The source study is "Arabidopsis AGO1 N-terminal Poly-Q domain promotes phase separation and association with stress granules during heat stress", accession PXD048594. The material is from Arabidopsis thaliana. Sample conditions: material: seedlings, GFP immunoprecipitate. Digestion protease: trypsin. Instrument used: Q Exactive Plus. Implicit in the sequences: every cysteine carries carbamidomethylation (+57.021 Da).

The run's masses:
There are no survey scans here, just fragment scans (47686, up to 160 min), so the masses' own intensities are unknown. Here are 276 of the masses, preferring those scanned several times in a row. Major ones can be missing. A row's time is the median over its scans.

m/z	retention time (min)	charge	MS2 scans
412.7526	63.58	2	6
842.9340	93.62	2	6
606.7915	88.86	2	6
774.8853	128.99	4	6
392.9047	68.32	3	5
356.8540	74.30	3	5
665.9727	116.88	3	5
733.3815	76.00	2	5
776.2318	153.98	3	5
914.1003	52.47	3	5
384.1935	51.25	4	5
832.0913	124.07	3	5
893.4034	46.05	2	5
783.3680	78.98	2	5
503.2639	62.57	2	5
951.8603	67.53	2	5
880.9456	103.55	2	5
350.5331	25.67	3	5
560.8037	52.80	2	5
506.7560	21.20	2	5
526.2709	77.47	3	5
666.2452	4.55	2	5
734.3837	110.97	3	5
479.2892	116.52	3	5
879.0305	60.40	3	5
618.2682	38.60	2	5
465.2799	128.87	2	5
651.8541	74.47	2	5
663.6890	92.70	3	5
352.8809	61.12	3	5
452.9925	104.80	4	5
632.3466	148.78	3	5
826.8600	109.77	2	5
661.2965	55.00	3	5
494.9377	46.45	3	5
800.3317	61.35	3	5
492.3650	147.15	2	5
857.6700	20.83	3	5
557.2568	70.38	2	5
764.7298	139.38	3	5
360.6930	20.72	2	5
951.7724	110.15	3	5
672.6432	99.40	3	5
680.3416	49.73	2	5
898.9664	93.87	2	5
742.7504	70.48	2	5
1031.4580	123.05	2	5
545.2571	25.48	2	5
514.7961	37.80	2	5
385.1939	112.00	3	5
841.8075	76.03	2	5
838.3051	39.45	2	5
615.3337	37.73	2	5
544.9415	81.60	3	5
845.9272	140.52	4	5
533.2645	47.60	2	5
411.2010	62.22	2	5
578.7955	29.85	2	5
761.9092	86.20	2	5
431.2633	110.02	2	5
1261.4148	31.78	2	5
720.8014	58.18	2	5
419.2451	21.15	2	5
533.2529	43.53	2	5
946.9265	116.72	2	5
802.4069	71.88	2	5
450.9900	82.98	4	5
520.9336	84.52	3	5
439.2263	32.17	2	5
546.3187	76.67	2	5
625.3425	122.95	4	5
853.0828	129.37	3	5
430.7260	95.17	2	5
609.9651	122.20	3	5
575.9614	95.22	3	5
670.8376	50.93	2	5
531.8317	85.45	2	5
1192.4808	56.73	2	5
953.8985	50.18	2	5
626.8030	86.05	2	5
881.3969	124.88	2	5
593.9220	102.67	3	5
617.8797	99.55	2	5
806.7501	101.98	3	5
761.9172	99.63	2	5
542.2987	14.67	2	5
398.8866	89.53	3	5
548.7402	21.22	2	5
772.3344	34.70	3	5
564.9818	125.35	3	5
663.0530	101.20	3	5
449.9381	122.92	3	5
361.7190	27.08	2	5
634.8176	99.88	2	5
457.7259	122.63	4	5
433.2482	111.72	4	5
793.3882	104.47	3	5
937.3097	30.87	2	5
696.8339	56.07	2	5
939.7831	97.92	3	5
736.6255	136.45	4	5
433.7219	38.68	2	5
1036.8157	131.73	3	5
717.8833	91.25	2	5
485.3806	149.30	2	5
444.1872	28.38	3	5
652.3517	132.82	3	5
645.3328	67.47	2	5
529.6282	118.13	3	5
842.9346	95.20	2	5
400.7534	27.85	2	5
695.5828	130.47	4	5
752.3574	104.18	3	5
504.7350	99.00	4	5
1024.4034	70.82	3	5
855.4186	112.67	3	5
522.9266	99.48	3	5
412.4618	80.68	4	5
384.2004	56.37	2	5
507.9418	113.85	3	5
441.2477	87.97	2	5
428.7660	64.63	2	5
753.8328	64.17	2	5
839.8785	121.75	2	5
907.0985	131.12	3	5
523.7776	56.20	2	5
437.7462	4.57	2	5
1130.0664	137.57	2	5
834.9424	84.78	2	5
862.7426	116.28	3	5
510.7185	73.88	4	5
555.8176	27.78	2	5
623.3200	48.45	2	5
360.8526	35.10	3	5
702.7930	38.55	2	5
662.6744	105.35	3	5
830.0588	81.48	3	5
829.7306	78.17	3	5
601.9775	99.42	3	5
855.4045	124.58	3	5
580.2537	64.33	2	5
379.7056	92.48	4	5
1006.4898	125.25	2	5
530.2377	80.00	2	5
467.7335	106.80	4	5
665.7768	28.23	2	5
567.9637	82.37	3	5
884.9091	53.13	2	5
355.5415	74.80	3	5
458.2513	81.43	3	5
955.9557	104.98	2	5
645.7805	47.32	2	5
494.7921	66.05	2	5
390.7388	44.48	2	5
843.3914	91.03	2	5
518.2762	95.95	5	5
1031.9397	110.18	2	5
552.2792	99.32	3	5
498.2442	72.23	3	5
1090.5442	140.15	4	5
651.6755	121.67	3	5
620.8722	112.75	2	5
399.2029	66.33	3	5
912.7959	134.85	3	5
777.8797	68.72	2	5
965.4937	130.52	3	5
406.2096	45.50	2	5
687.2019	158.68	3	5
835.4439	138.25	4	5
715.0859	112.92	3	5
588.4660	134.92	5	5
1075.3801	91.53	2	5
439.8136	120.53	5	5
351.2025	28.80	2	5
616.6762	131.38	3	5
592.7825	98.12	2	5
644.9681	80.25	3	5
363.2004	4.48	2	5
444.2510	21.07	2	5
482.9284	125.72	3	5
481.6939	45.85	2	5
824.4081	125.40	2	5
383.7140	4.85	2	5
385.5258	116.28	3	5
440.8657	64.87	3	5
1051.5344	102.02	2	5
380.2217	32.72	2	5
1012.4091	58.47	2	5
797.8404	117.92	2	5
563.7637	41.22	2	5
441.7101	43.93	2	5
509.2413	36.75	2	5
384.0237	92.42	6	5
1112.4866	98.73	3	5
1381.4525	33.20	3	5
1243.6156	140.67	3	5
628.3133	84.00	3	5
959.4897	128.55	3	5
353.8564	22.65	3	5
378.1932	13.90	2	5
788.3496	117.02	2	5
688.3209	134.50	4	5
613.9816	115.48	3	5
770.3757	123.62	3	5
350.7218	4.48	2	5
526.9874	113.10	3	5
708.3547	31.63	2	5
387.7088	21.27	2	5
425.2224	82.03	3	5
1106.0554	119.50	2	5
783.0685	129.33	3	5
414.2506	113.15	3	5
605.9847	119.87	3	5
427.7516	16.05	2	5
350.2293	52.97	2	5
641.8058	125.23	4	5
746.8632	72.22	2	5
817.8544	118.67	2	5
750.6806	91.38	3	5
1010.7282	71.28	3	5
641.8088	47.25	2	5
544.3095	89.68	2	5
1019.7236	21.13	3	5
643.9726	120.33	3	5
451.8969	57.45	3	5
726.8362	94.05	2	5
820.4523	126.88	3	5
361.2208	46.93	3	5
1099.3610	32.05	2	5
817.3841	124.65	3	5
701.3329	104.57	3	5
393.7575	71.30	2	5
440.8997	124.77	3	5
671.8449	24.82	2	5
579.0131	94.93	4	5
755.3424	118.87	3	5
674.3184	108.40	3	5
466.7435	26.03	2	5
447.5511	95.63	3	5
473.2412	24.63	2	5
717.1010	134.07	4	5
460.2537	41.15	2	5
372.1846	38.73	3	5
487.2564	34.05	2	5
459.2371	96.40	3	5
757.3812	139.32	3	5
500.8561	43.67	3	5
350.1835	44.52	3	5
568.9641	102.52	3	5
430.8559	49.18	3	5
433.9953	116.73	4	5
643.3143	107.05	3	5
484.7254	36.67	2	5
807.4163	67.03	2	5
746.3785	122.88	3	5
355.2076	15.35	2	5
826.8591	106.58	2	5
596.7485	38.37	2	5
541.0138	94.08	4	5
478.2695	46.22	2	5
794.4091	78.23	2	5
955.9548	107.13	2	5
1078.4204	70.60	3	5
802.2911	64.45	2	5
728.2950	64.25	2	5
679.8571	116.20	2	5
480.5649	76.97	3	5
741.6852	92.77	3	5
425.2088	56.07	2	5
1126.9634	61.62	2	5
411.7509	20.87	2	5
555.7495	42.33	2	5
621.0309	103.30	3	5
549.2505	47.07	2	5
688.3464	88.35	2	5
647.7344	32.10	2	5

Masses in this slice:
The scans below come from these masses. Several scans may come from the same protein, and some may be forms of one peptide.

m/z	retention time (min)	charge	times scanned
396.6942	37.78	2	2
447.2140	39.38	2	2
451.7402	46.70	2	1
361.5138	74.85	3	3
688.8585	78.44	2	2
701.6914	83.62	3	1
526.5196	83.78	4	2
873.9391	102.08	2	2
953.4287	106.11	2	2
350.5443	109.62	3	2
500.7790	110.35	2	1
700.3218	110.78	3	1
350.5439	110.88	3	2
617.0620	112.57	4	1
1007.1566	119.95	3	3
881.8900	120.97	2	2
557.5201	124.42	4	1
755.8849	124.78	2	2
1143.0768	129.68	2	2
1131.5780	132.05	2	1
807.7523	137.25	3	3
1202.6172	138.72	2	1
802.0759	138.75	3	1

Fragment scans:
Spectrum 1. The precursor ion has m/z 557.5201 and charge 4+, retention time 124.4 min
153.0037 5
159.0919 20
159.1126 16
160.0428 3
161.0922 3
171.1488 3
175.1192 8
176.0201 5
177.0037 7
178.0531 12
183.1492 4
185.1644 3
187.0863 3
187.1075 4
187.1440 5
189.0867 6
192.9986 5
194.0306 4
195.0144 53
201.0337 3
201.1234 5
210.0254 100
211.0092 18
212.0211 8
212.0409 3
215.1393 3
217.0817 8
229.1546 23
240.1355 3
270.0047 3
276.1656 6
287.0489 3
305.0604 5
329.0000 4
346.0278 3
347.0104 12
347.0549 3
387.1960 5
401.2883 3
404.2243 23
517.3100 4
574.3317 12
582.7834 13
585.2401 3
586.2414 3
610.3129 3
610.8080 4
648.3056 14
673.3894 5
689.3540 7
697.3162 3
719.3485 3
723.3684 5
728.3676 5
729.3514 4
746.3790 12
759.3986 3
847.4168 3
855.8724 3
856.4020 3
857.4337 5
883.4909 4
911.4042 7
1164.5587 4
Labelled peaks: 175.1192 -> y_1, 276.1656 -> y_2, 404.2243 -> y_3, 517.3100 -> y_4, 574.3317 -> y_5, 689.3540 -> y_6, 746.3790 -> y_7, 856.4020 -> y_14^2, 1164.5587 -> b_10, 582.7834 -> b_10^2, 648.3056 -> b_11^2, 855.8724 -> b_15^2, 387.1960 -> y_3-NH3, 728.3676 -> y_7-H2O, 729.3514 -> y_7-NH3, 159.0919 -> Imm-W
Proposed sequence: KAQTSTDRFEMWGDGLQTR
Probability correct: 0.99

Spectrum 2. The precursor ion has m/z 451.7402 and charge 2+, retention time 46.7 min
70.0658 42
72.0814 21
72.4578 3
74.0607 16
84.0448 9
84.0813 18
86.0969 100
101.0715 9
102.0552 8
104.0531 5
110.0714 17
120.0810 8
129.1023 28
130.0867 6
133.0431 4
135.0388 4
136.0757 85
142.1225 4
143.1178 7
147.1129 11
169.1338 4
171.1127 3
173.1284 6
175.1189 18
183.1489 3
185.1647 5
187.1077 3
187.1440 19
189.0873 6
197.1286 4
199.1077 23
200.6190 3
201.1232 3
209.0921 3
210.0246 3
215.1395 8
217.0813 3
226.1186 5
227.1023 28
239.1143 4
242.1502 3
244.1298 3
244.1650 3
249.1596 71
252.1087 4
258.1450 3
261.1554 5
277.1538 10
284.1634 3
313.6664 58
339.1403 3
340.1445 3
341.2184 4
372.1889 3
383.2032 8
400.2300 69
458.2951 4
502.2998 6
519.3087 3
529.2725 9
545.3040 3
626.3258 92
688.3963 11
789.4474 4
Labelled peaks: 175.1189 -> y_1, 400.2300 -> y_3, 529.2725 -> y_4, 626.3258 -> y_5, 313.6664 -> y_5^2, 277.1538 -> b_2, 383.2032 -> y_3-NH3, 249.1596 -> a_2, 199.1077 -> internal PE-CO, 209.0921 -> internal PE-H2O, 226.1186 -> internal PQ, 227.1023 -> internal PE, 70.0658 -> Imm-P, 84.0448 -> Imm-E-H2O, 86.0969 -> Imm-L/I, 101.0715 -> Imm-Q, 102.0552 -> Imm-E, 136.0757 -> Imm-Y
Proposed sequence: LYPEPQR
Probability correct: 0.30
Competing matches: none of these, 0.70

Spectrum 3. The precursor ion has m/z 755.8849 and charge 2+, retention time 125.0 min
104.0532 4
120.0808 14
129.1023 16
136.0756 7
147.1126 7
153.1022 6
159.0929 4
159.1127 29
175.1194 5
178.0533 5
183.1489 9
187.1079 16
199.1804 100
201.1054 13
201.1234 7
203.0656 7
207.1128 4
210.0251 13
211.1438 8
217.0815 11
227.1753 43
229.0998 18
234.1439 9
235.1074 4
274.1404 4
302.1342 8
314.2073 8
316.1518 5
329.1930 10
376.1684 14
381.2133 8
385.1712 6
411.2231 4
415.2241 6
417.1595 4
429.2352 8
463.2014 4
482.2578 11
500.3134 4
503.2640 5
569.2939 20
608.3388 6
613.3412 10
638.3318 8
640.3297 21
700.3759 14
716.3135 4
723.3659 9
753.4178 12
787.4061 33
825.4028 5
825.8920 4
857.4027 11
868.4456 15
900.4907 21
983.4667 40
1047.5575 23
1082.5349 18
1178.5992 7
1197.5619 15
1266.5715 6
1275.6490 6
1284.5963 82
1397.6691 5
Labelled peaks: 147.1126 -> y_1, 234.1439 -> y_2, 381.2133 -> y_3, 482.2578 -> y_4, 569.2939 -> y_5, 640.3297 -> y_6, 753.4178 -> y_7, 868.4456 -> y_8, 983.4667 -> y_9, 1082.5349 -> y_10, 1197.5619 -> y_11, 1284.5963 -> y_12, 1397.6691 -> y_13, 227.1753 -> b_2, 314.2073 -> b_3, 429.2352 -> b_4, 129.1023 -> y_1-H2O, 411.2231 -> b_4-H2O, 199.1804 -> a_2, 201.1234 -> internal LS, 203.0656 -> internal SD, 207.1128 -> internal FS-CO, 235.1074 -> internal FS, 302.1342 -> internal SDV, 316.1518 -> internal LSD, 417.1595 -> internal SDVD, 120.0808 -> Imm-F
Proposed sequence: LLSDVDDLASTFSK
Probability correct: 0.99

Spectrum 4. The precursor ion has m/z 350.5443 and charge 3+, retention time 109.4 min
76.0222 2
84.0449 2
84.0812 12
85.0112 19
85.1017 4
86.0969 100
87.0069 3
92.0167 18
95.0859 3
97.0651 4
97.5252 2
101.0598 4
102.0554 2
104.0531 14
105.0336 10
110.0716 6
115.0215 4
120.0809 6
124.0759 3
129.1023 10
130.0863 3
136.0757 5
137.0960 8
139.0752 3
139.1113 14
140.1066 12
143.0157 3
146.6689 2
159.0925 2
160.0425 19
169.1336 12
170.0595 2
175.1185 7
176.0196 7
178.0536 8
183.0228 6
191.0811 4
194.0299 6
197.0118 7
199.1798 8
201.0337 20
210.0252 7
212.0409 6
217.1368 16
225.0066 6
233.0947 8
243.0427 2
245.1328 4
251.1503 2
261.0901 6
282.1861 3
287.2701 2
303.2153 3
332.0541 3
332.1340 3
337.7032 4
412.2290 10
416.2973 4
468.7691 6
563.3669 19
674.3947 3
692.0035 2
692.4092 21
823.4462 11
Labelled peaks: 175.1185 -> y_1, 303.2153 -> y_2, 416.2973 -> y_3, 563.3669 -> y_4, 282.1861 -> y_4^2, 692.4092 -> y_5, 823.4462 -> y_6, 412.2290 -> y_6^2, 468.7691 -> y_7^2, 674.3947 -> y_5-H2O, 337.7032 -> y_5-H2O^2, 199.1798 -> a_2, 217.1368 -> internal LM-CO, 233.0947 -> internal ME-CO, 245.1328 -> internal LM, 261.0901 -> internal ME, 84.0449 -> Imm-E-H2O, 84.0812 -> Imm-K-NH3, 86.0969 -> Imm-L/I, 102.0554 -> Imm-E, 104.0531 -> Imm-M, 120.0809 -> Imm-F
Proposed sequence: ILMEFLKR
Probability correct: 0.99

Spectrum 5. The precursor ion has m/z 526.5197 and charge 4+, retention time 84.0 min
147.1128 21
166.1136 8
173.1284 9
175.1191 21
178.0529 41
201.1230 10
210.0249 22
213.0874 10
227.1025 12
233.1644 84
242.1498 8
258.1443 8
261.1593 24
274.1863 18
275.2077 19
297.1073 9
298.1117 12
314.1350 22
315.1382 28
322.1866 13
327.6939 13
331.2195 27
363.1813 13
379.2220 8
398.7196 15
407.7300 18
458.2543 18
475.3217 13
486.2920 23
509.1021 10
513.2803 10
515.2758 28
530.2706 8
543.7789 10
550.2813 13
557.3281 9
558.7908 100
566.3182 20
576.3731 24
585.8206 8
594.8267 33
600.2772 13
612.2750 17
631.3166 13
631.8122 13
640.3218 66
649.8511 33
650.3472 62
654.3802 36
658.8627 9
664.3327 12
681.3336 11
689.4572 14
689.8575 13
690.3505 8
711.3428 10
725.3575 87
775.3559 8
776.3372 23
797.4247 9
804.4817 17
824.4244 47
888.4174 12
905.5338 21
Labelled peaks: 175.1191 -> y_1, 331.2195 -> y_2, 166.1136 -> y_2^2, 379.2220 -> y_6^2, 407.7300 -> y_7^2, 458.2543 -> y_8^2, 515.2758 -> y_9^2, 558.7908 -> y_10^2, 640.3218 -> y_11^2, 689.8575 -> y_12^2, 513.2803 -> b_4, 725.3575 -> b_6, 363.1813 -> b_6^2, 824.4244 -> b_7, 530.2706 -> y_4-NH3, 797.4247 -> y_7-NH3, 550.2813 -> y_10-NH3^2, 631.3166 -> y_11-H2O^2, 631.8122 -> y_11-NH3^2
Proposed sequence: LNREPDVYSNTGPITDRR
Probability correct: 0.99

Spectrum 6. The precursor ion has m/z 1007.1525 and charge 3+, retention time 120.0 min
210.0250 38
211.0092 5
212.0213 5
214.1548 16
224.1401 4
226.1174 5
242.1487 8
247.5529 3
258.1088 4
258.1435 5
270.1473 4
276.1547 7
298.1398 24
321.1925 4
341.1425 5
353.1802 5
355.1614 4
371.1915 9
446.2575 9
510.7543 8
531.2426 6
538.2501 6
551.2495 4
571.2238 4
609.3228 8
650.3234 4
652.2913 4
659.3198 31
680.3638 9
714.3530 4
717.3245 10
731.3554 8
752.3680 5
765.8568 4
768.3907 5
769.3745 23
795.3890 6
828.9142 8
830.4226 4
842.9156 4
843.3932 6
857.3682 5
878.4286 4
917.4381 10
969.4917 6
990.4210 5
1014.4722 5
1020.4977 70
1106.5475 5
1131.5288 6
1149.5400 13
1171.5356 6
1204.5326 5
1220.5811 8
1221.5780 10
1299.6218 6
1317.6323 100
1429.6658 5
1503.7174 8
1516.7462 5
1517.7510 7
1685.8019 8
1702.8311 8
Labelled peaks: 276.1547 -> y_2, 446.2575 -> y_4, 609.3228 -> y_5, 680.3638 -> y_6, 795.3890 -> y_7, 1020.4977 -> y_9, 510.7543 -> y_9^2, 1149.5400 -> y_10, 1220.5811 -> y_11, 1317.6323 -> y_12, 659.3198 -> y_12^2, 1503.7174 -> y_13, 752.3680 -> y_13^2, 242.1487 -> b_2, 371.1915 -> b_3, 1516.7462 -> b_14, 1702.8311 -> b_15, 258.1435 -> y_2-H2O, 1131.5288 -> y_10-H2O, 1299.6218 -> y_12-H2O, 650.3234 -> y_12-H2O^2, 224.1401 -> b_2-H2O, 353.1802 -> b_3-H2O, 768.3907 -> b_7-H2O, 769.3745 -> b_7-NH3, 969.4917 -> b_9-NH3, 714.3530 -> b_13-H2O^2, 1685.8019 -> b_15-NH3, 842.9156 -> b_15-H2O^2, 843.3932 -> b_15-NH3^2, 214.1548 -> a_2, 226.1174 -> internal PQ, 298.1398 -> internal PAE, 355.1614 -> internal EPQ, 1221.5780 -> y_11 M+1, 1517.7510 -> b_14 M+1
Proposed sequence: QLETTNVSLKESDAWPAEPQDAYGLEK
Probability correct: 0.90

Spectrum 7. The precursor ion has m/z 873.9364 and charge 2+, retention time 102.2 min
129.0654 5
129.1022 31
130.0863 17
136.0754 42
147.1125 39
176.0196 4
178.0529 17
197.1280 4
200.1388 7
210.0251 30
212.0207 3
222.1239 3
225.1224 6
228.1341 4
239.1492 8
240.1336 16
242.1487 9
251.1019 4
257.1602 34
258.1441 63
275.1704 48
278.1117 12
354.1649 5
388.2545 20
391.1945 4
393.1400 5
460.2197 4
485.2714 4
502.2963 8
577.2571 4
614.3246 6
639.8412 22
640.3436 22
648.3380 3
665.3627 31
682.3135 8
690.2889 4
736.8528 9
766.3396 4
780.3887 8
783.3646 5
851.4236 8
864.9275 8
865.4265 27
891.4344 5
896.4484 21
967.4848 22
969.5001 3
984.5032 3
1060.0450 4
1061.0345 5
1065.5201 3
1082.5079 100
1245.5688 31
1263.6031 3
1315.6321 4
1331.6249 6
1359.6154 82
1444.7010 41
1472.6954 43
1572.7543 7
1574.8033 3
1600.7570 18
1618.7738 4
Labelled peaks: 147.1125 -> y_1, 275.1704 -> y_2, 388.2545 -> y_3, 502.2963 -> y_4, 665.3627 -> y_5, 780.3887 -> y_6, 851.4236 -> y_7, 639.8412 -> y_11^2, 225.1224 -> b_2, 354.1649 -> b_3, 682.3135 -> b_6, 783.3646 -> b_7, 896.4484 -> b_8, 967.4848 -> b_9, 1082.5079 -> b_10, 1245.5688 -> b_11, 1359.6154 -> b_12, 1472.6954 -> b_13, 736.8528 -> b_13^2, 1600.7570 -> b_14, 129.1022 -> y_1-H2O, 130.0863 -> y_1-NH3, 257.1602 -> y_2-H2O, 258.1441 -> y_2-NH3, 485.2714 -> y_4-NH3, 648.3380 -> y_5-NH3, 766.3396 -> b_7-NH3, 197.1280 -> a_2, 1331.6249 -> a_12, 1444.7010 -> a_13, 1572.7543 -> a_14, 864.9275 -> prec-H2O^2, 865.4265 -> prec-NH3^2, 200.1388 -> internal NI-CO, 228.1341 -> internal NI, 242.1487 -> internal IQ, 278.1117 -> internal YN, 391.1945 -> internal YNI, 393.1400 -> internal DYN, 136.0754 -> Imm-Y, 640.3436 -> y_11^2 M+1
Proposed sequence: [Gln->pyro-Glu]-QLEDGRTLADYNIQK
Probability correct: 0.99

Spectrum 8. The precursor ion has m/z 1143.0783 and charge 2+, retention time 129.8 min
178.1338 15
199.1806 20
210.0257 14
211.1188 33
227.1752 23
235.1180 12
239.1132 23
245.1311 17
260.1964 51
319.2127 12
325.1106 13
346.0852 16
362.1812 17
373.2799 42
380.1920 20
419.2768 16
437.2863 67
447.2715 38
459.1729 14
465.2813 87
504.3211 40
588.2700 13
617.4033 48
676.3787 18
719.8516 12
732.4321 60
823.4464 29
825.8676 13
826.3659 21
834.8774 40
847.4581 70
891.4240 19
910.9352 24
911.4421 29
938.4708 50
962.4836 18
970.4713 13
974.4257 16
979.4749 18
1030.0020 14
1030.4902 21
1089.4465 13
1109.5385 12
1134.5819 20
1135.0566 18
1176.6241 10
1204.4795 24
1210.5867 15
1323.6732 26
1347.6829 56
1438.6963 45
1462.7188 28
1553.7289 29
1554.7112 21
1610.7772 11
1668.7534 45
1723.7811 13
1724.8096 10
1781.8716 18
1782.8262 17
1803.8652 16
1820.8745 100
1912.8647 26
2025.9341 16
Labelled peaks: 847.4581 -> y_6, 962.4836 -> y_7, 1176.6241 -> y_9, 1109.5385 -> b_10, 1210.5867 -> b_11, 1323.6732 -> b_12, 1438.6963 -> b_13, 719.8516 -> b_13^2
Proposed sequence: VEESSMPVLHTLDIRDCRK
Probability correct: 0.60
Competing matches: none of these, 0.40

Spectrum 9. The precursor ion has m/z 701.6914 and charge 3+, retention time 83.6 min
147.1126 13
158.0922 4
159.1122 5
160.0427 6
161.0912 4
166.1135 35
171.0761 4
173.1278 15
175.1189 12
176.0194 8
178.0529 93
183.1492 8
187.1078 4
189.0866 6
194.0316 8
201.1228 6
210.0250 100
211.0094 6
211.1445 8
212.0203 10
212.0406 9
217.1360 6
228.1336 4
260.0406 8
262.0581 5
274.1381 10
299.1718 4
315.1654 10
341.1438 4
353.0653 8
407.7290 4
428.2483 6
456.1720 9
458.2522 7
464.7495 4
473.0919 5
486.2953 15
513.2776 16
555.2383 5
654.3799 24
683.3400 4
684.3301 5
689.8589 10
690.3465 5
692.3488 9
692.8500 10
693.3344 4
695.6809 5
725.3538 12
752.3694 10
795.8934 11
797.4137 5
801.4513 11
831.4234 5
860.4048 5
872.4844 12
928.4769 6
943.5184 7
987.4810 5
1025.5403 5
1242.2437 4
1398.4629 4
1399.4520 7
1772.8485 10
Same neutral mass as scan 5, in a different charge state and at about the same time. The peaks in common include that scan's b_4, b_6, y_1, y_2^2, y_7^2, y_8^2 and y_12^2.
Labelled peaks: 175.1189 -> y_1, 166.1135 -> y_2^2, 407.7290 -> y_7^2, 458.2522 -> y_8^2, 689.8589 -> y_12^2, 795.8934 -> y_14^2, 860.4048 -> y_15^2, 228.1336 -> b_2, 513.2776 -> b_4, 725.3538 -> b_6, 987.4810 -> b_8, 1772.8485 -> b_16, 158.0922 -> y_1-NH3, 797.4137 -> y_7-NH3, 695.6809 -> prec-H2O^3
Proposed sequence: LNREPDVYSNTGPITDRR
Probability correct: 0.99

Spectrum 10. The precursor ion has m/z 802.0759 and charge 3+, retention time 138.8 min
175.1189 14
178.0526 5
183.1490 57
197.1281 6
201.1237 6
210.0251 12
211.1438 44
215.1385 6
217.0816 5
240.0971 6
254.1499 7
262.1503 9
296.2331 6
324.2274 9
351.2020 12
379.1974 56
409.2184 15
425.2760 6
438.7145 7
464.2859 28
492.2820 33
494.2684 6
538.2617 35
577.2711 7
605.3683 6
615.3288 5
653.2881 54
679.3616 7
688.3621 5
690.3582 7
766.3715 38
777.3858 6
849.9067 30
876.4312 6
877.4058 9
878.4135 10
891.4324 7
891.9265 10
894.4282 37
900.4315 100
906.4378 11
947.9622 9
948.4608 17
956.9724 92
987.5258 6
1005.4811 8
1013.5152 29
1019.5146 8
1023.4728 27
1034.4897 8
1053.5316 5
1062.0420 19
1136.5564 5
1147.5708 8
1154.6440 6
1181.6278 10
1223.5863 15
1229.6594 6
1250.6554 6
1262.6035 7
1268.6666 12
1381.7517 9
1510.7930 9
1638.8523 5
Labelled peaks: 175.1189 -> y_1, 262.1503 -> y_2, 409.2184 -> y_3, 538.2617 -> y_4, 653.2881 -> y_5, 766.3715 -> y_6, 894.4282 -> y_7, 1023.4728 -> y_8, 1136.5564 -> y_9, 1223.5863 -> y_10, 849.9067 -> y_14^2, 900.4315 -> y_15^2, 956.9724 -> y_16^2, 1013.5152 -> y_17^2, 1062.0420 -> y_18^2, 379.1974 -> b_4, 492.2820 -> b_5, 605.3683 -> b_6, 1181.6278 -> b_11, 1268.6666 -> b_12, 1381.7517 -> b_13, 1510.7930 -> b_14, 1638.8523 -> b_15, 877.4058 -> y_7-NH3, 438.7145 -> y_7-H2O^2, 891.4324 -> y_15-H2O^2, 947.9622 -> y_16-H2O^2, 948.4608 -> y_16-NH3^2, 1053.5316 -> y_18-NH3^2, 1250.6554 -> b_12-H2O, 254.1499 -> a_3, 351.2020 -> a_4, 464.2859 -> a_5, 183.1490 -> internal IP-CO, 197.1281 -> internal IT-H2O, 201.1237 -> internal SL, 211.1438 -> internal IP, 215.1385 -> internal IT, 324.2274 -> internal IPL, 425.2760 -> internal PLIT, 891.9265 -> y_15-H2O^2 M+1
Proposed sequence: [Gln->pyro-Glu]-QGIPLITGRFDSLEQLDEFSR
Probability correct: 0.99

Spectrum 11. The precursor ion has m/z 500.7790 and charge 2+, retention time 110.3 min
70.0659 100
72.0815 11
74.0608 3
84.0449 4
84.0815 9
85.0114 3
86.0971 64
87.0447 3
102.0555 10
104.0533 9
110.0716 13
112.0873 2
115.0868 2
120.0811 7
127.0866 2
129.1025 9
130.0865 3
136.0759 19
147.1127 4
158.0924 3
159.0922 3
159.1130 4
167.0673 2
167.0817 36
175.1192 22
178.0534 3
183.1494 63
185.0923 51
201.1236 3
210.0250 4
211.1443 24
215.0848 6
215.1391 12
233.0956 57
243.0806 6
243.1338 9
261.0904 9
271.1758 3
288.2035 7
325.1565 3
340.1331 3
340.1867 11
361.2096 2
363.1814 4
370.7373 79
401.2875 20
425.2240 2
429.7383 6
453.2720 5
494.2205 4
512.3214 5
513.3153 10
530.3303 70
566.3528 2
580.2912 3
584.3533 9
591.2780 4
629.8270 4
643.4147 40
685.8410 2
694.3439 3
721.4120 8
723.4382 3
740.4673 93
Labelled peaks: 175.1192 -> y_1, 288.2035 -> y_2, 401.2875 -> y_3, 530.3303 -> y_4, 643.4147 -> y_5, 740.4673 -> y_6, 370.7373 -> y_6^2, 261.0904 -> b_2, 158.0924 -> y_1-NH3, 271.1758 -> y_2-NH3, 512.3214 -> y_4-H2O, 723.4382 -> y_6-NH3, 243.0806 -> b_2-H2O, 340.1331 -> b_3-H2O, 102.0555 -> a_1, 233.0956 -> a_2, 183.1494 -> internal PI-CO, 211.1443 -> internal PI, 215.1391 -> internal IE-CO, 243.1338 -> internal IE, 340.1867 -> internal PIE, 453.2720 -> internal PIEL, 566.3528 -> internal PIELL, 70.0659 -> Imm-P, 84.0449 -> Imm-E-H2O, 86.0971 -> Imm-L/I, 104.0533 -> Imm-M, 112.0873 -> Imm-R-NH3
Proposed sequence: EMPIELLR
Probability correct: 0.99

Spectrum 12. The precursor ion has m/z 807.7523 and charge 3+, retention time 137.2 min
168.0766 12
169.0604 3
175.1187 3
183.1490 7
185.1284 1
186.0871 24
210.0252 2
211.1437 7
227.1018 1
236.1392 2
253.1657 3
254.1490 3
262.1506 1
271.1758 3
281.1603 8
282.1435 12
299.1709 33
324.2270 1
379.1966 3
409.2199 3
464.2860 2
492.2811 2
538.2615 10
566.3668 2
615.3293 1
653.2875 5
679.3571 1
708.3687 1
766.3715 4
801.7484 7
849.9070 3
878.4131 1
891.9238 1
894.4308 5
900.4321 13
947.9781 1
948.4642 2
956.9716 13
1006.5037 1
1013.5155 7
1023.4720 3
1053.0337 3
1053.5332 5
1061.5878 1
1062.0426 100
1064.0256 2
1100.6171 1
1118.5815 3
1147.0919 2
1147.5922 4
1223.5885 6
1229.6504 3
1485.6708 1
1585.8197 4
Relative to scan 10, the neutral mass is about 17.03 Da heavier. Shared peaks include scan 10's y_7, y_8, y_10, y_14^2, y_15^2, y_16^2, y_17^2 and y_18^2.
Labelled peaks: 175.1187 -> y_1, 262.1506 -> y_2, 409.2199 -> y_3, 538.2615 -> y_4, 653.2875 -> y_5, 766.3715 -> y_6, 894.4308 -> y_7, 1023.4720 -> y_8, 1223.5885 -> y_10, 1485.6708 -> y_12, 849.9070 -> y_14^2, 900.4321 -> y_15^2, 956.9716 -> y_16^2, 1013.5155 -> y_17^2, 1062.0426 -> y_18^2, 1118.5815 -> y_19^2, 1147.0919 -> y_20^2, 186.0871 -> b_2, 299.1709 -> b_3, 891.9238 -> y_15-NH3^2, 948.4642 -> y_16-NH3^2, 1053.0337 -> y_18-H2O^2, 1053.5332 -> y_18-NH3^2, 168.0766 -> b_2-H2O, 169.0604 -> b_2-NH3, 281.1603 -> b_3-H2O, 282.1435 -> b_3-NH3, 379.1966 -> b_4-NH3, 492.2811 -> b_5-NH3, 271.1758 -> a_3, 801.7484 -> prec-H2O^3, 183.1490 -> internal IP-CO, 211.1437 -> internal IP, 324.2270 -> internal IPL, 1147.5922 -> y_20^2 M+1
Proposed sequence: QGIPLITGRFDSLEQLDEFSR
Probability correct: 0.99

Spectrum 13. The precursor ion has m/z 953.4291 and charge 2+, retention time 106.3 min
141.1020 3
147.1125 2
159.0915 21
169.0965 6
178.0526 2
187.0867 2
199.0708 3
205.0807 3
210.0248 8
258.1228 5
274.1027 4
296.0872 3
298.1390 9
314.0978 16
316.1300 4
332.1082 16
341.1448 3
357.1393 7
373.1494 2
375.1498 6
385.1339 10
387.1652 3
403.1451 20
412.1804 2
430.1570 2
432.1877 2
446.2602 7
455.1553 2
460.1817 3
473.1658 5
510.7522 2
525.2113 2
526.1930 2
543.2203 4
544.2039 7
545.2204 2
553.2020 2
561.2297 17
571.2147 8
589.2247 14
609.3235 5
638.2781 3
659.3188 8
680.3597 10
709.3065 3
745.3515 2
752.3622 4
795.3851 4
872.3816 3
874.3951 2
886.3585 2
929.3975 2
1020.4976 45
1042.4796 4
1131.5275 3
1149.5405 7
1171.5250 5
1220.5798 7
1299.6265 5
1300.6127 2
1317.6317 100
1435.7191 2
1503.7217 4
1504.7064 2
Compared with scan 6, this peptide measures about 1113.59 Da lighter. The peaks in common include scan 6's y_9, y_9^2, y_10, y_11, y_12, y_12^2, y_13 and y_13^2. Shifted by that mass: that scan's b_14 to 403.1451 (b_4 here), b_15 to 589.2247 (b_5 here).
Labelled peaks: 147.1125 -> y_1, 446.2602 -> y_4, 609.3235 -> y_5, 680.3597 -> y_6, 795.3851 -> y_7, 1020.4976 -> y_9, 510.7522 -> y_9^2, 1149.5405 -> y_10, 1220.5798 -> y_11, 1317.6317 -> y_12, 659.3188 -> y_12^2, 1503.7217 -> y_13, 752.3622 -> y_13^2, 332.1082 -> b_3, 403.1451 -> b_4, 589.2247 -> b_5, 886.3585 -> b_8, 1131.5275 -> y_10-H2O, 1299.6265 -> y_12-H2O, 1300.6127 -> y_12-NH3, 199.0708 -> b_2-H2O, 314.0978 -> b_3-H2O, 385.1339 -> b_4-H2O, 571.2147 -> b_5-H2O, 375.1498 -> a_4, 561.2297 -> a_5, 141.1020 -> internal PA-CO, 169.0965 -> internal PA, 258.1228 -> internal AW, 274.1027 -> internal SDA, 298.1390 -> internal PAE, 341.1448 -> internal PQD, 373.1494 -> internal DAW, 412.1804 -> internal PQDA, 460.1817 -> internal SDAW, 638.2781 -> internal PAEPQD, 159.0915 -> Imm-W
Proposed sequence: ESDAWPAEPQDAYGLEK
Probability correct: 0.99

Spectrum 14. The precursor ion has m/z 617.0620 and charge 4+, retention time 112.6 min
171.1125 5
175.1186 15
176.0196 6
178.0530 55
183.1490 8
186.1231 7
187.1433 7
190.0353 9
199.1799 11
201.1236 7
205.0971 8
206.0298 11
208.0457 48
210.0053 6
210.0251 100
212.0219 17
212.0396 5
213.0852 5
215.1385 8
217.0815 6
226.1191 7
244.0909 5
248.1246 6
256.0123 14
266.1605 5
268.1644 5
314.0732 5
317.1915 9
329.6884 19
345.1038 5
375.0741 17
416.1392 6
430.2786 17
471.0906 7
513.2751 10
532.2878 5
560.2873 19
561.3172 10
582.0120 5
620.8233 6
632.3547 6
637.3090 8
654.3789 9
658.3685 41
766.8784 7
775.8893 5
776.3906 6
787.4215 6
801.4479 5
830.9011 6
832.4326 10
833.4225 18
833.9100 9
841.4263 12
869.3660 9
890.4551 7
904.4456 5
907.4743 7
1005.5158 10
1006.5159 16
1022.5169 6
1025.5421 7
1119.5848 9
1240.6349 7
Labelled peaks: 175.1186 -> y_1, 317.1915 -> y_3, 430.2786 -> y_4, 561.3172 -> y_5, 658.3685 -> y_6, 329.6884 -> y_6^2, 787.4215 -> y_7, 1240.6349 -> y_11, 620.8233 -> y_11^2, 841.4263 -> y_15^2, 205.0971 -> b_2, 775.8893 -> b_14^2, 560.2873 -> b_15^3, 904.4456 -> b_16^2, 832.4326 -> y_15-H2O^2, 766.8784 -> b_14-H2O^2, 830.9011 -> b_15-H2O^2, 776.3906 -> b_14^2 M+1
Proposed sequence: FGNAEHKPTDKPLDQEPMLAAR
Probability correct: 0.90

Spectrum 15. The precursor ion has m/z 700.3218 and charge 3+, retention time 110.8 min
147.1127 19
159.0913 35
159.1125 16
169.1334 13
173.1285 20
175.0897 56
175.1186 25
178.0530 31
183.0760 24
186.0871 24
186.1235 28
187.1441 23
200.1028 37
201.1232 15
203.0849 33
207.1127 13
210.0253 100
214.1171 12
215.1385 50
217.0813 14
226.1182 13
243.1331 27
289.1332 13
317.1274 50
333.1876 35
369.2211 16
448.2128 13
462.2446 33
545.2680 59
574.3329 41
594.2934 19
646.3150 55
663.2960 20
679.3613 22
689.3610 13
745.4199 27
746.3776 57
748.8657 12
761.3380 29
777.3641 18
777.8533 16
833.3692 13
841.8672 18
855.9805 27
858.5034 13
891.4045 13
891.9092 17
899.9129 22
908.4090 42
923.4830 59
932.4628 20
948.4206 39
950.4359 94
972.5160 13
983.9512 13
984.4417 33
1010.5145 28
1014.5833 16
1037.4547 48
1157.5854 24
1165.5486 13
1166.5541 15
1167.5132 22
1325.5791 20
Compared with scan 1, this peptide measures about 128.11 Da lighter. The peaks in common include scan 1's y_1, y_5, y_6 and y_7.
Labelled peaks: 175.1186 -> y_1, 574.3329 -> y_5, 689.3610 -> y_6, 746.3776 -> y_7, 932.4628 -> y_8, 899.9129 -> y_15^2, 950.4359 -> y_16^2, 200.1028 -> b_2, 1167.5132 -> b_10, 891.4045 -> y_15-NH3^2, 183.0760 -> b_2-NH3, 159.0913 -> Imm-W, 891.9092 -> y_15-NH3^2 M+1
Proposed sequence: AQTSTDRFEMWGDGLQTR
Probability correct: 0.90
Looks chimeric with: MANVEDLCKEFDTPDSAR, 3+, precursor 699.98. Ions: 203.0849 -> b_2, 317.1274 -> b_3, 333.1876 -> y_3, 448.2128 -> y_4, 545.2680 -> y_5, 646.3150 -> y_6, 761.3380 -> y_7, 908.4090 -> y_8, 1037.4547 -> y_9, 1165.5486 -> y_10, 1325.5791 -> y_11

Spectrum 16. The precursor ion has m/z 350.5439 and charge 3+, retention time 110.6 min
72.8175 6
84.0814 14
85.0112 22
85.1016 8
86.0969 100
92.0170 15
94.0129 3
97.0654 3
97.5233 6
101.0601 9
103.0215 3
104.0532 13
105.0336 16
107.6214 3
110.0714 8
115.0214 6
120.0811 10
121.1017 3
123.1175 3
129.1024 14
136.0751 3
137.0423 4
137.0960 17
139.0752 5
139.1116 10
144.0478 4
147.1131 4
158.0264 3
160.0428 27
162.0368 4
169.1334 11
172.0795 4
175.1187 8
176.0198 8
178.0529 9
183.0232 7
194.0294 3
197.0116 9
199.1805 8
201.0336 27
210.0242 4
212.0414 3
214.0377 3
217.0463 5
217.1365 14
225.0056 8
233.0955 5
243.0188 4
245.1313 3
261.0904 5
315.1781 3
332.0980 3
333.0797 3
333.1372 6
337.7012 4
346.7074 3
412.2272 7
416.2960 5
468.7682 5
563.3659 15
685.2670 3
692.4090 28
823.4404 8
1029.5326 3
The same precursor as scan 4. The peaks in common include scan 4's y_1, y_3, y_4, y_5, y_6, y_6^2 and y_7^2.
Labelled peaks: 175.1187 -> y_1, 416.2960 -> y_3, 563.3659 -> y_4, 692.4090 -> y_5, 346.7074 -> y_5^2, 823.4404 -> y_6, 412.2272 -> y_6^2, 468.7682 -> y_7^2, 337.7012 -> y_5-H2O^2, 199.1805 -> a_2, 84.0814 -> Imm-K-NH3, 86.0969 -> Imm-L/I, 104.0532 -> Imm-M, 120.0811 -> Imm-F
Proposed sequence: ILMEFLKR
Probability correct: 0.99

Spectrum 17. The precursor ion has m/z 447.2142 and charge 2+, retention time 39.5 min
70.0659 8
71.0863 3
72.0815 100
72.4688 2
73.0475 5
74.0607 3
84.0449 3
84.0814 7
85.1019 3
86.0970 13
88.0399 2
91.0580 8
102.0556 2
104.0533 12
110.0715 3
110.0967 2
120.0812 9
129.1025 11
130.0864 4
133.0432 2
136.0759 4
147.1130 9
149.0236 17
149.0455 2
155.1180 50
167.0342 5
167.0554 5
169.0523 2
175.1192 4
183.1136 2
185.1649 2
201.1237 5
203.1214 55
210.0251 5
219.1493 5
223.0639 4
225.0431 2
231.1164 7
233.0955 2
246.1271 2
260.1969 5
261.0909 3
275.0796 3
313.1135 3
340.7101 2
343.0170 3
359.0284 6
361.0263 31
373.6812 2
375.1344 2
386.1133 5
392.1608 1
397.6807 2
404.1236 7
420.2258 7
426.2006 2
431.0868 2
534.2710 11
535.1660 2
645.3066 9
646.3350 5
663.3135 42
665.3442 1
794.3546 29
Labelled peaks: 147.1130 -> y_1, 260.1969 -> y_2, 420.2258 -> y_3, 534.2710 -> y_4, 663.3135 -> y_5, 794.3546 -> y_6, 397.6807 -> y_6^2, 231.1164 -> b_2, 129.1025 -> y_1-H2O, 130.0864 -> y_1-NH3, 645.3066 -> y_5-H2O, 203.1214 -> a_2, 233.0955 -> internal ME-CO, 261.0909 -> internal ME, 275.0796 -> internal NC, 375.1344 -> internal MEN, 386.1133 -> internal ENC-H2O, 404.1236 -> internal ENC, 535.1660 -> internal MENC, 72.0815 -> Imm-V, 84.0449 -> Imm-E-H2O, 84.0814 -> Imm-K-NH3, 86.0970 -> Imm-L/I, 102.0556 -> Imm-E, 104.0533 -> Imm-M, 133.0432 -> Imm-C(cam)
Proposed sequence: VMENCLK
Probability correct: 0.99

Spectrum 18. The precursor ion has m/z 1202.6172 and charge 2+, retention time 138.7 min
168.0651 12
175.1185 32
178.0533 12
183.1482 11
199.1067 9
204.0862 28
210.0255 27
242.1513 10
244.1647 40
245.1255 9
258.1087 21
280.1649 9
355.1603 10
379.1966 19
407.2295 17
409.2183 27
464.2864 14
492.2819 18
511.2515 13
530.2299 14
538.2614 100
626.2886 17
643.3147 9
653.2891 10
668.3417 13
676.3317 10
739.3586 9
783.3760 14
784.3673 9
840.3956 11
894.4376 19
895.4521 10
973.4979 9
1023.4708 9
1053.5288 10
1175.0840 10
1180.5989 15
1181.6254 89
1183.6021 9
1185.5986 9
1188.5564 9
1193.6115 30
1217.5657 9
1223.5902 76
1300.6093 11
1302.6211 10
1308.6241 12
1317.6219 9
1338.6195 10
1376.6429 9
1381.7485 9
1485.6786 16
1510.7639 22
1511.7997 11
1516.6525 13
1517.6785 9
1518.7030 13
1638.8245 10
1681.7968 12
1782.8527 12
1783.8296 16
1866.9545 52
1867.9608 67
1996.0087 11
The same neutral mass as scan 10, in a different charge state and at about the same time. Shared peaks include scan 10's b_15, y_1, y_3, y_4, y_5, y_7, y_8 and y_10.
Labelled peaks: 175.1185 -> y_1, 409.2183 -> y_3, 538.2614 -> y_4, 653.2891 -> y_5, 894.4376 -> y_7, 1023.4708 -> y_8, 1223.5902 -> y_10, 1338.6195 -> y_11, 1485.6786 -> y_12, 379.1966 -> b_4, 492.2819 -> b_5, 1181.6254 -> b_11, 1381.7485 -> b_13, 1510.7639 -> b_14, 1638.8245 -> b_15, 1866.9545 -> b_17, 1996.0087 -> b_18, 245.1255 -> y_2-NH3, 1681.7968 -> y_14-NH3, 1782.8527 -> y_15-NH3, 1053.5288 -> y_18-NH3^2, 464.2864 -> a_5, 1193.6115 -> prec-H2O^2, 242.1513 -> internal QL, 258.1087 -> internal EQ, 1867.9608 -> b_17 M+1
Proposed sequence: [Gln->pyro-Glu]-QGIPLITGRFDSLEQLDEFSR
Probability correct: 0.90

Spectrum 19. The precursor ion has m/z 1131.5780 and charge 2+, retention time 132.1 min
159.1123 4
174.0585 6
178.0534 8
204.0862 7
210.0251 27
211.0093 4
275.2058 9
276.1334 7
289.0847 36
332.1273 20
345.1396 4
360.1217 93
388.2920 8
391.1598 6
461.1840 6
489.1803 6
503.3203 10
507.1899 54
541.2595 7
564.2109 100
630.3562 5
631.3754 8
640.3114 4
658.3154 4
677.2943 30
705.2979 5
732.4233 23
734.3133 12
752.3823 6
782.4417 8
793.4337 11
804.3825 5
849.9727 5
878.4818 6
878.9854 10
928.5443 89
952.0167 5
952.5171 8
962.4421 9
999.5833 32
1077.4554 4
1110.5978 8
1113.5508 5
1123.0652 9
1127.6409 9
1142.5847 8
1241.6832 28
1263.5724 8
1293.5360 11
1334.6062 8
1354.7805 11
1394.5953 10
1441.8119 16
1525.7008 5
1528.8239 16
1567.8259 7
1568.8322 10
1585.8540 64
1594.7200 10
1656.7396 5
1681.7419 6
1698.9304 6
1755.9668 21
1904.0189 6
Labelled peaks: 275.2058 -> y_2, 388.2920 -> y_3, 503.3203 -> y_4, 631.3754 -> y_5, 732.4233 -> y_6, 928.5443 -> y_8, 999.5833 -> y_9, 1127.6409 -> y_10, 1241.6832 -> y_11, 1354.7805 -> y_12, 1441.8119 -> y_13, 1528.8239 -> y_14, 1585.8540 -> y_15, 793.4337 -> y_15^2, 1698.9304 -> y_16, 849.9727 -> y_16^2, 1755.9668 -> y_17, 878.4818 -> y_17^2, 952.0167 -> y_18^2, 174.0585 -> b_1, 289.0847 -> b_2, 360.1217 -> b_3, 507.1899 -> b_4, 564.2109 -> b_5, 677.2943 -> b_6, 734.3133 -> b_7, 1263.5724 -> b_12, 1334.6062 -> b_13, 1567.8259 -> y_15-H2O, 1568.8322 -> y_15-NH3, 489.1803 -> b_4-H2O, 332.1273 -> a_3, 1123.0652 -> prec-NH3^2, 276.1334 -> internal AFG, 345.1396 -> internal TQD, 391.1598 -> internal DAFG, 541.2595 -> internal PVTQD, 878.9854 -> y_17^2 M+1, 952.5171 -> y_18^2 M+1
Proposed sequence: [Acetyl]-MDAFGIGSSLNQAPVTQDLKK
Probability correct: 0.99

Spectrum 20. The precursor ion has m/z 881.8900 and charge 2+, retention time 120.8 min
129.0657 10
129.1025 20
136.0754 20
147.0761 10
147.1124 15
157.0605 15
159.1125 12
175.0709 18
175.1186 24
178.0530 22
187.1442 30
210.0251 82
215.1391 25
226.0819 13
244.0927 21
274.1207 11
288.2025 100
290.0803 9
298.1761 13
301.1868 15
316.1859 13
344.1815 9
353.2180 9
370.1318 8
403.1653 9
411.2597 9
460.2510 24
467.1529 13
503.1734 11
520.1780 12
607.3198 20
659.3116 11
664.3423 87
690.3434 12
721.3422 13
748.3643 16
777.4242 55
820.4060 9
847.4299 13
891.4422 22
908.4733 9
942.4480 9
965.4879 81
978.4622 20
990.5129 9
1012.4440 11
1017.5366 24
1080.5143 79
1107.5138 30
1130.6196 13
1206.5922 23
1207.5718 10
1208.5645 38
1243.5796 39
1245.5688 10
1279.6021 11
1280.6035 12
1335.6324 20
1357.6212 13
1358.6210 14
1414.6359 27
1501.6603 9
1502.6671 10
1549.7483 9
Labelled peaks: 175.1186 -> y_1, 288.2025 -> y_2, 460.2510 -> y_4, 607.3198 -> y_5, 664.3423 -> y_6, 777.4242 -> y_7, 908.4733 -> y_8, 965.4879 -> y_9, 1080.5143 -> y_10, 1243.5796 -> y_11, 1357.6212 -> y_12, 1414.6359 -> y_13, 1501.6603 -> y_14, 175.0709 -> b_2, 891.4422 -> y_8-NH3, 157.0605 -> b_2-H2O, 244.0927 -> b_3-H2O, 503.1734 -> b_6-NH3, 147.0761 -> a_2, 136.0754 -> Imm-Y, 1358.6210 -> y_12 M+1, 1502.6671 -> y_14 M+1
Proposed sequence: SSSSGNYDGMLGFGDLR
Probability correct: 0.99

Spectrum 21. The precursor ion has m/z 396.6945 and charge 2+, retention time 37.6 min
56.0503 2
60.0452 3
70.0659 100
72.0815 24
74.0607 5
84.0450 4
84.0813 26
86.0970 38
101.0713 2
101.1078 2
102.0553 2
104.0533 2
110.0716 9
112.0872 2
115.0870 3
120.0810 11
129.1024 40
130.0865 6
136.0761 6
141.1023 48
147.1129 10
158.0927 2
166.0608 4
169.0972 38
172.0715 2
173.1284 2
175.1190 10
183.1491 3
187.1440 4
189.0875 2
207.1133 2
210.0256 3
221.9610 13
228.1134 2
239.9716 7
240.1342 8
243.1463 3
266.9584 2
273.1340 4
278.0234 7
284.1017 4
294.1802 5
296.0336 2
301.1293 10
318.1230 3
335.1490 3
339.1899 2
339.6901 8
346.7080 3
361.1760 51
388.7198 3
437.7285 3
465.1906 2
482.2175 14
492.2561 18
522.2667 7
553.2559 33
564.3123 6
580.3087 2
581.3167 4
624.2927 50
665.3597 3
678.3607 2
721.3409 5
Labelled peaks: 175.1190 -> y_1, 335.1490 -> y_2, 482.2175 -> y_3, 553.2559 -> y_4, 624.2927 -> y_5, 721.3409 -> y_6, 361.1760 -> y_6^2, 169.0972 -> b_2, 240.1342 -> b_3, 158.0927 -> y_1-NH3, 318.1230 -> y_2-NH3, 465.1906 -> y_3-NH3, 141.1023 -> a_2, 70.0659 -> Imm-P, 112.0872 -> Imm-R-NH3, 120.0810 -> Imm-F
Proposed sequence: APAAFCR
Probability correct: 0.99

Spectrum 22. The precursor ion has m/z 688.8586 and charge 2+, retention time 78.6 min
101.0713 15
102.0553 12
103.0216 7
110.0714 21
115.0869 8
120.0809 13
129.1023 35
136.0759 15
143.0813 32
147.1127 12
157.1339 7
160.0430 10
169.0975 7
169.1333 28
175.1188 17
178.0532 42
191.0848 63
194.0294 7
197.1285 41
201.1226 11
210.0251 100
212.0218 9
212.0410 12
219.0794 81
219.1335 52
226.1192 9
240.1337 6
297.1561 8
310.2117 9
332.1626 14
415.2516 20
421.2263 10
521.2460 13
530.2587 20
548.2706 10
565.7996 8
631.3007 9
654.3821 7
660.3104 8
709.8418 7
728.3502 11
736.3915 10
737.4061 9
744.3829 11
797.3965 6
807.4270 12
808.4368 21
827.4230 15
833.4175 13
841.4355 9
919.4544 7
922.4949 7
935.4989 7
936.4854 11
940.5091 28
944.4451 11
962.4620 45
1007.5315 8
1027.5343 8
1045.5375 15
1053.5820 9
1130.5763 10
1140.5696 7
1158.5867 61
Labelled peaks: 219.1335 -> y_2, 415.2516 -> y_4, 1045.5375 -> y_10, 219.0794 -> b_2, 332.1626 -> b_3, 833.4175 -> b_8, 962.4620 -> b_9, 530.2587 -> b_10^2, 1158.5867 -> b_11, 201.1226 -> y_2-H2O, 1027.5343 -> y_10-H2O, 944.4451 -> b_9-H2O, 1140.5696 -> b_11-H2O, 191.0848 -> a_2, 310.2117 -> internal PVL, 101.0713 -> Imm-Q, 102.0553 -> Imm-E
Proposed sequence: SMLGSQKTEPVLS
Probability correct: 0.99

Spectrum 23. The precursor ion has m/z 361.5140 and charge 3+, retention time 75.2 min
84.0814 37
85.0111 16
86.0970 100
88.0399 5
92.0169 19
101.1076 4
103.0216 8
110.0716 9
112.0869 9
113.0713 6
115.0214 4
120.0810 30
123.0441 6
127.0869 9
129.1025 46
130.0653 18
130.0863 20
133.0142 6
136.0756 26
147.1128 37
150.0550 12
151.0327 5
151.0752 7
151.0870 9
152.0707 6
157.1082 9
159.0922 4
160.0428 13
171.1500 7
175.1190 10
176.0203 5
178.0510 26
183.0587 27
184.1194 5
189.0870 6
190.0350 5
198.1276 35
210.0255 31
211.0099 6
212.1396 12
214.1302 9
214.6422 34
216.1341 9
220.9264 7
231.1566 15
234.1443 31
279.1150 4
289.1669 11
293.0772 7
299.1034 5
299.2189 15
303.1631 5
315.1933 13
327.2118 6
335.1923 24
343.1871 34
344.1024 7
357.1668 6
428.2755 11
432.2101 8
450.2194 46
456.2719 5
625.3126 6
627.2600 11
Labelled peaks: none made
Proposed sequence: none found

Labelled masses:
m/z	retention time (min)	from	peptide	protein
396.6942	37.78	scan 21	APAAFCR	At5g28840
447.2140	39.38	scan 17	VMENCLK	At5g28840
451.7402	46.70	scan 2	LYPEPQR (only a guess)	PAT1, if the peptide is right
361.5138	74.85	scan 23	not assigned	-
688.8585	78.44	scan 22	SMLGSQKTEPVLS	PAT1
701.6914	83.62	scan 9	LNREPDVYSNTGPITDRR	PAT1
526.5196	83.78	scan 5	LNREPDVYSNTGPITDRR	PAT1
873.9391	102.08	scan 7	[Gln->pyro-Glu]-QLEDGRTLADYNIQK	RPL40A (or a close relative)
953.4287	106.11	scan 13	ESDAWPAEPQDAYGLEK	At5g28840
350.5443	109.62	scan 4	ILMEFLKR	PAT1
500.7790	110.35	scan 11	EMPIELLR	PAT1
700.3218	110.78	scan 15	AQTSTDRFEMWGDGLQTR	At5g28840
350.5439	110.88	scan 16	ILMEFLKR	PAT1
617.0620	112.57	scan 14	FGNAEHKPTDKPLDQEPMLAAR	PAT1
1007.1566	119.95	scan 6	QLETTNVSLKESDAWPAEPQDAYGLEK	At5g28840
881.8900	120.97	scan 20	SSSSGNYDGMLGFGDLR	PAT1
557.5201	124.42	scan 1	KAQTSTDRFEMWGDGLQTR	At5g28840
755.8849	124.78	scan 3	LLSDVDDLASTFSK	PAT1
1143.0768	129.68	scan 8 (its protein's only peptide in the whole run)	VEESSMPVLHTLDIRDCRK (uncertain)	RDL6, if the peptide is right (rests on one peptide)
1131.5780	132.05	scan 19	[Acetyl]-MDAFGIGSSLNQAPVTQDLKK	PAT1
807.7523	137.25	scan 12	QGIPLITGRFDSLEQLDEFSR	psbE
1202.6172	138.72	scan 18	[Gln->pyro-Glu]-QGIPLITGRFDSLEQLDEFSR	psbE
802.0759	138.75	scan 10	[Gln->pyro-Glu]-QGIPLITGRFDSLEQLDEFSR	psbE

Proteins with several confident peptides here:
- Scans 1, 6, 13, 15, 17 and 21: 6 peptides of GDP-mannose 3,5-epimerase (At5g28840, Q93VR3). These scans cover residues 81-87, 152-178 and 218-243 of its 377 residues.
- Scans 3, 4, 5, 9, 11, 14, 16, 19, 20 and 22: 8 peptides of Protein PAT1 homolog (PAT1, Q0WPK4). These scans cover residues 1-21, 81-112, 340-356, 489-510, 753-760 and 773-793 of its 793 residues. Scan 2 may belong here too.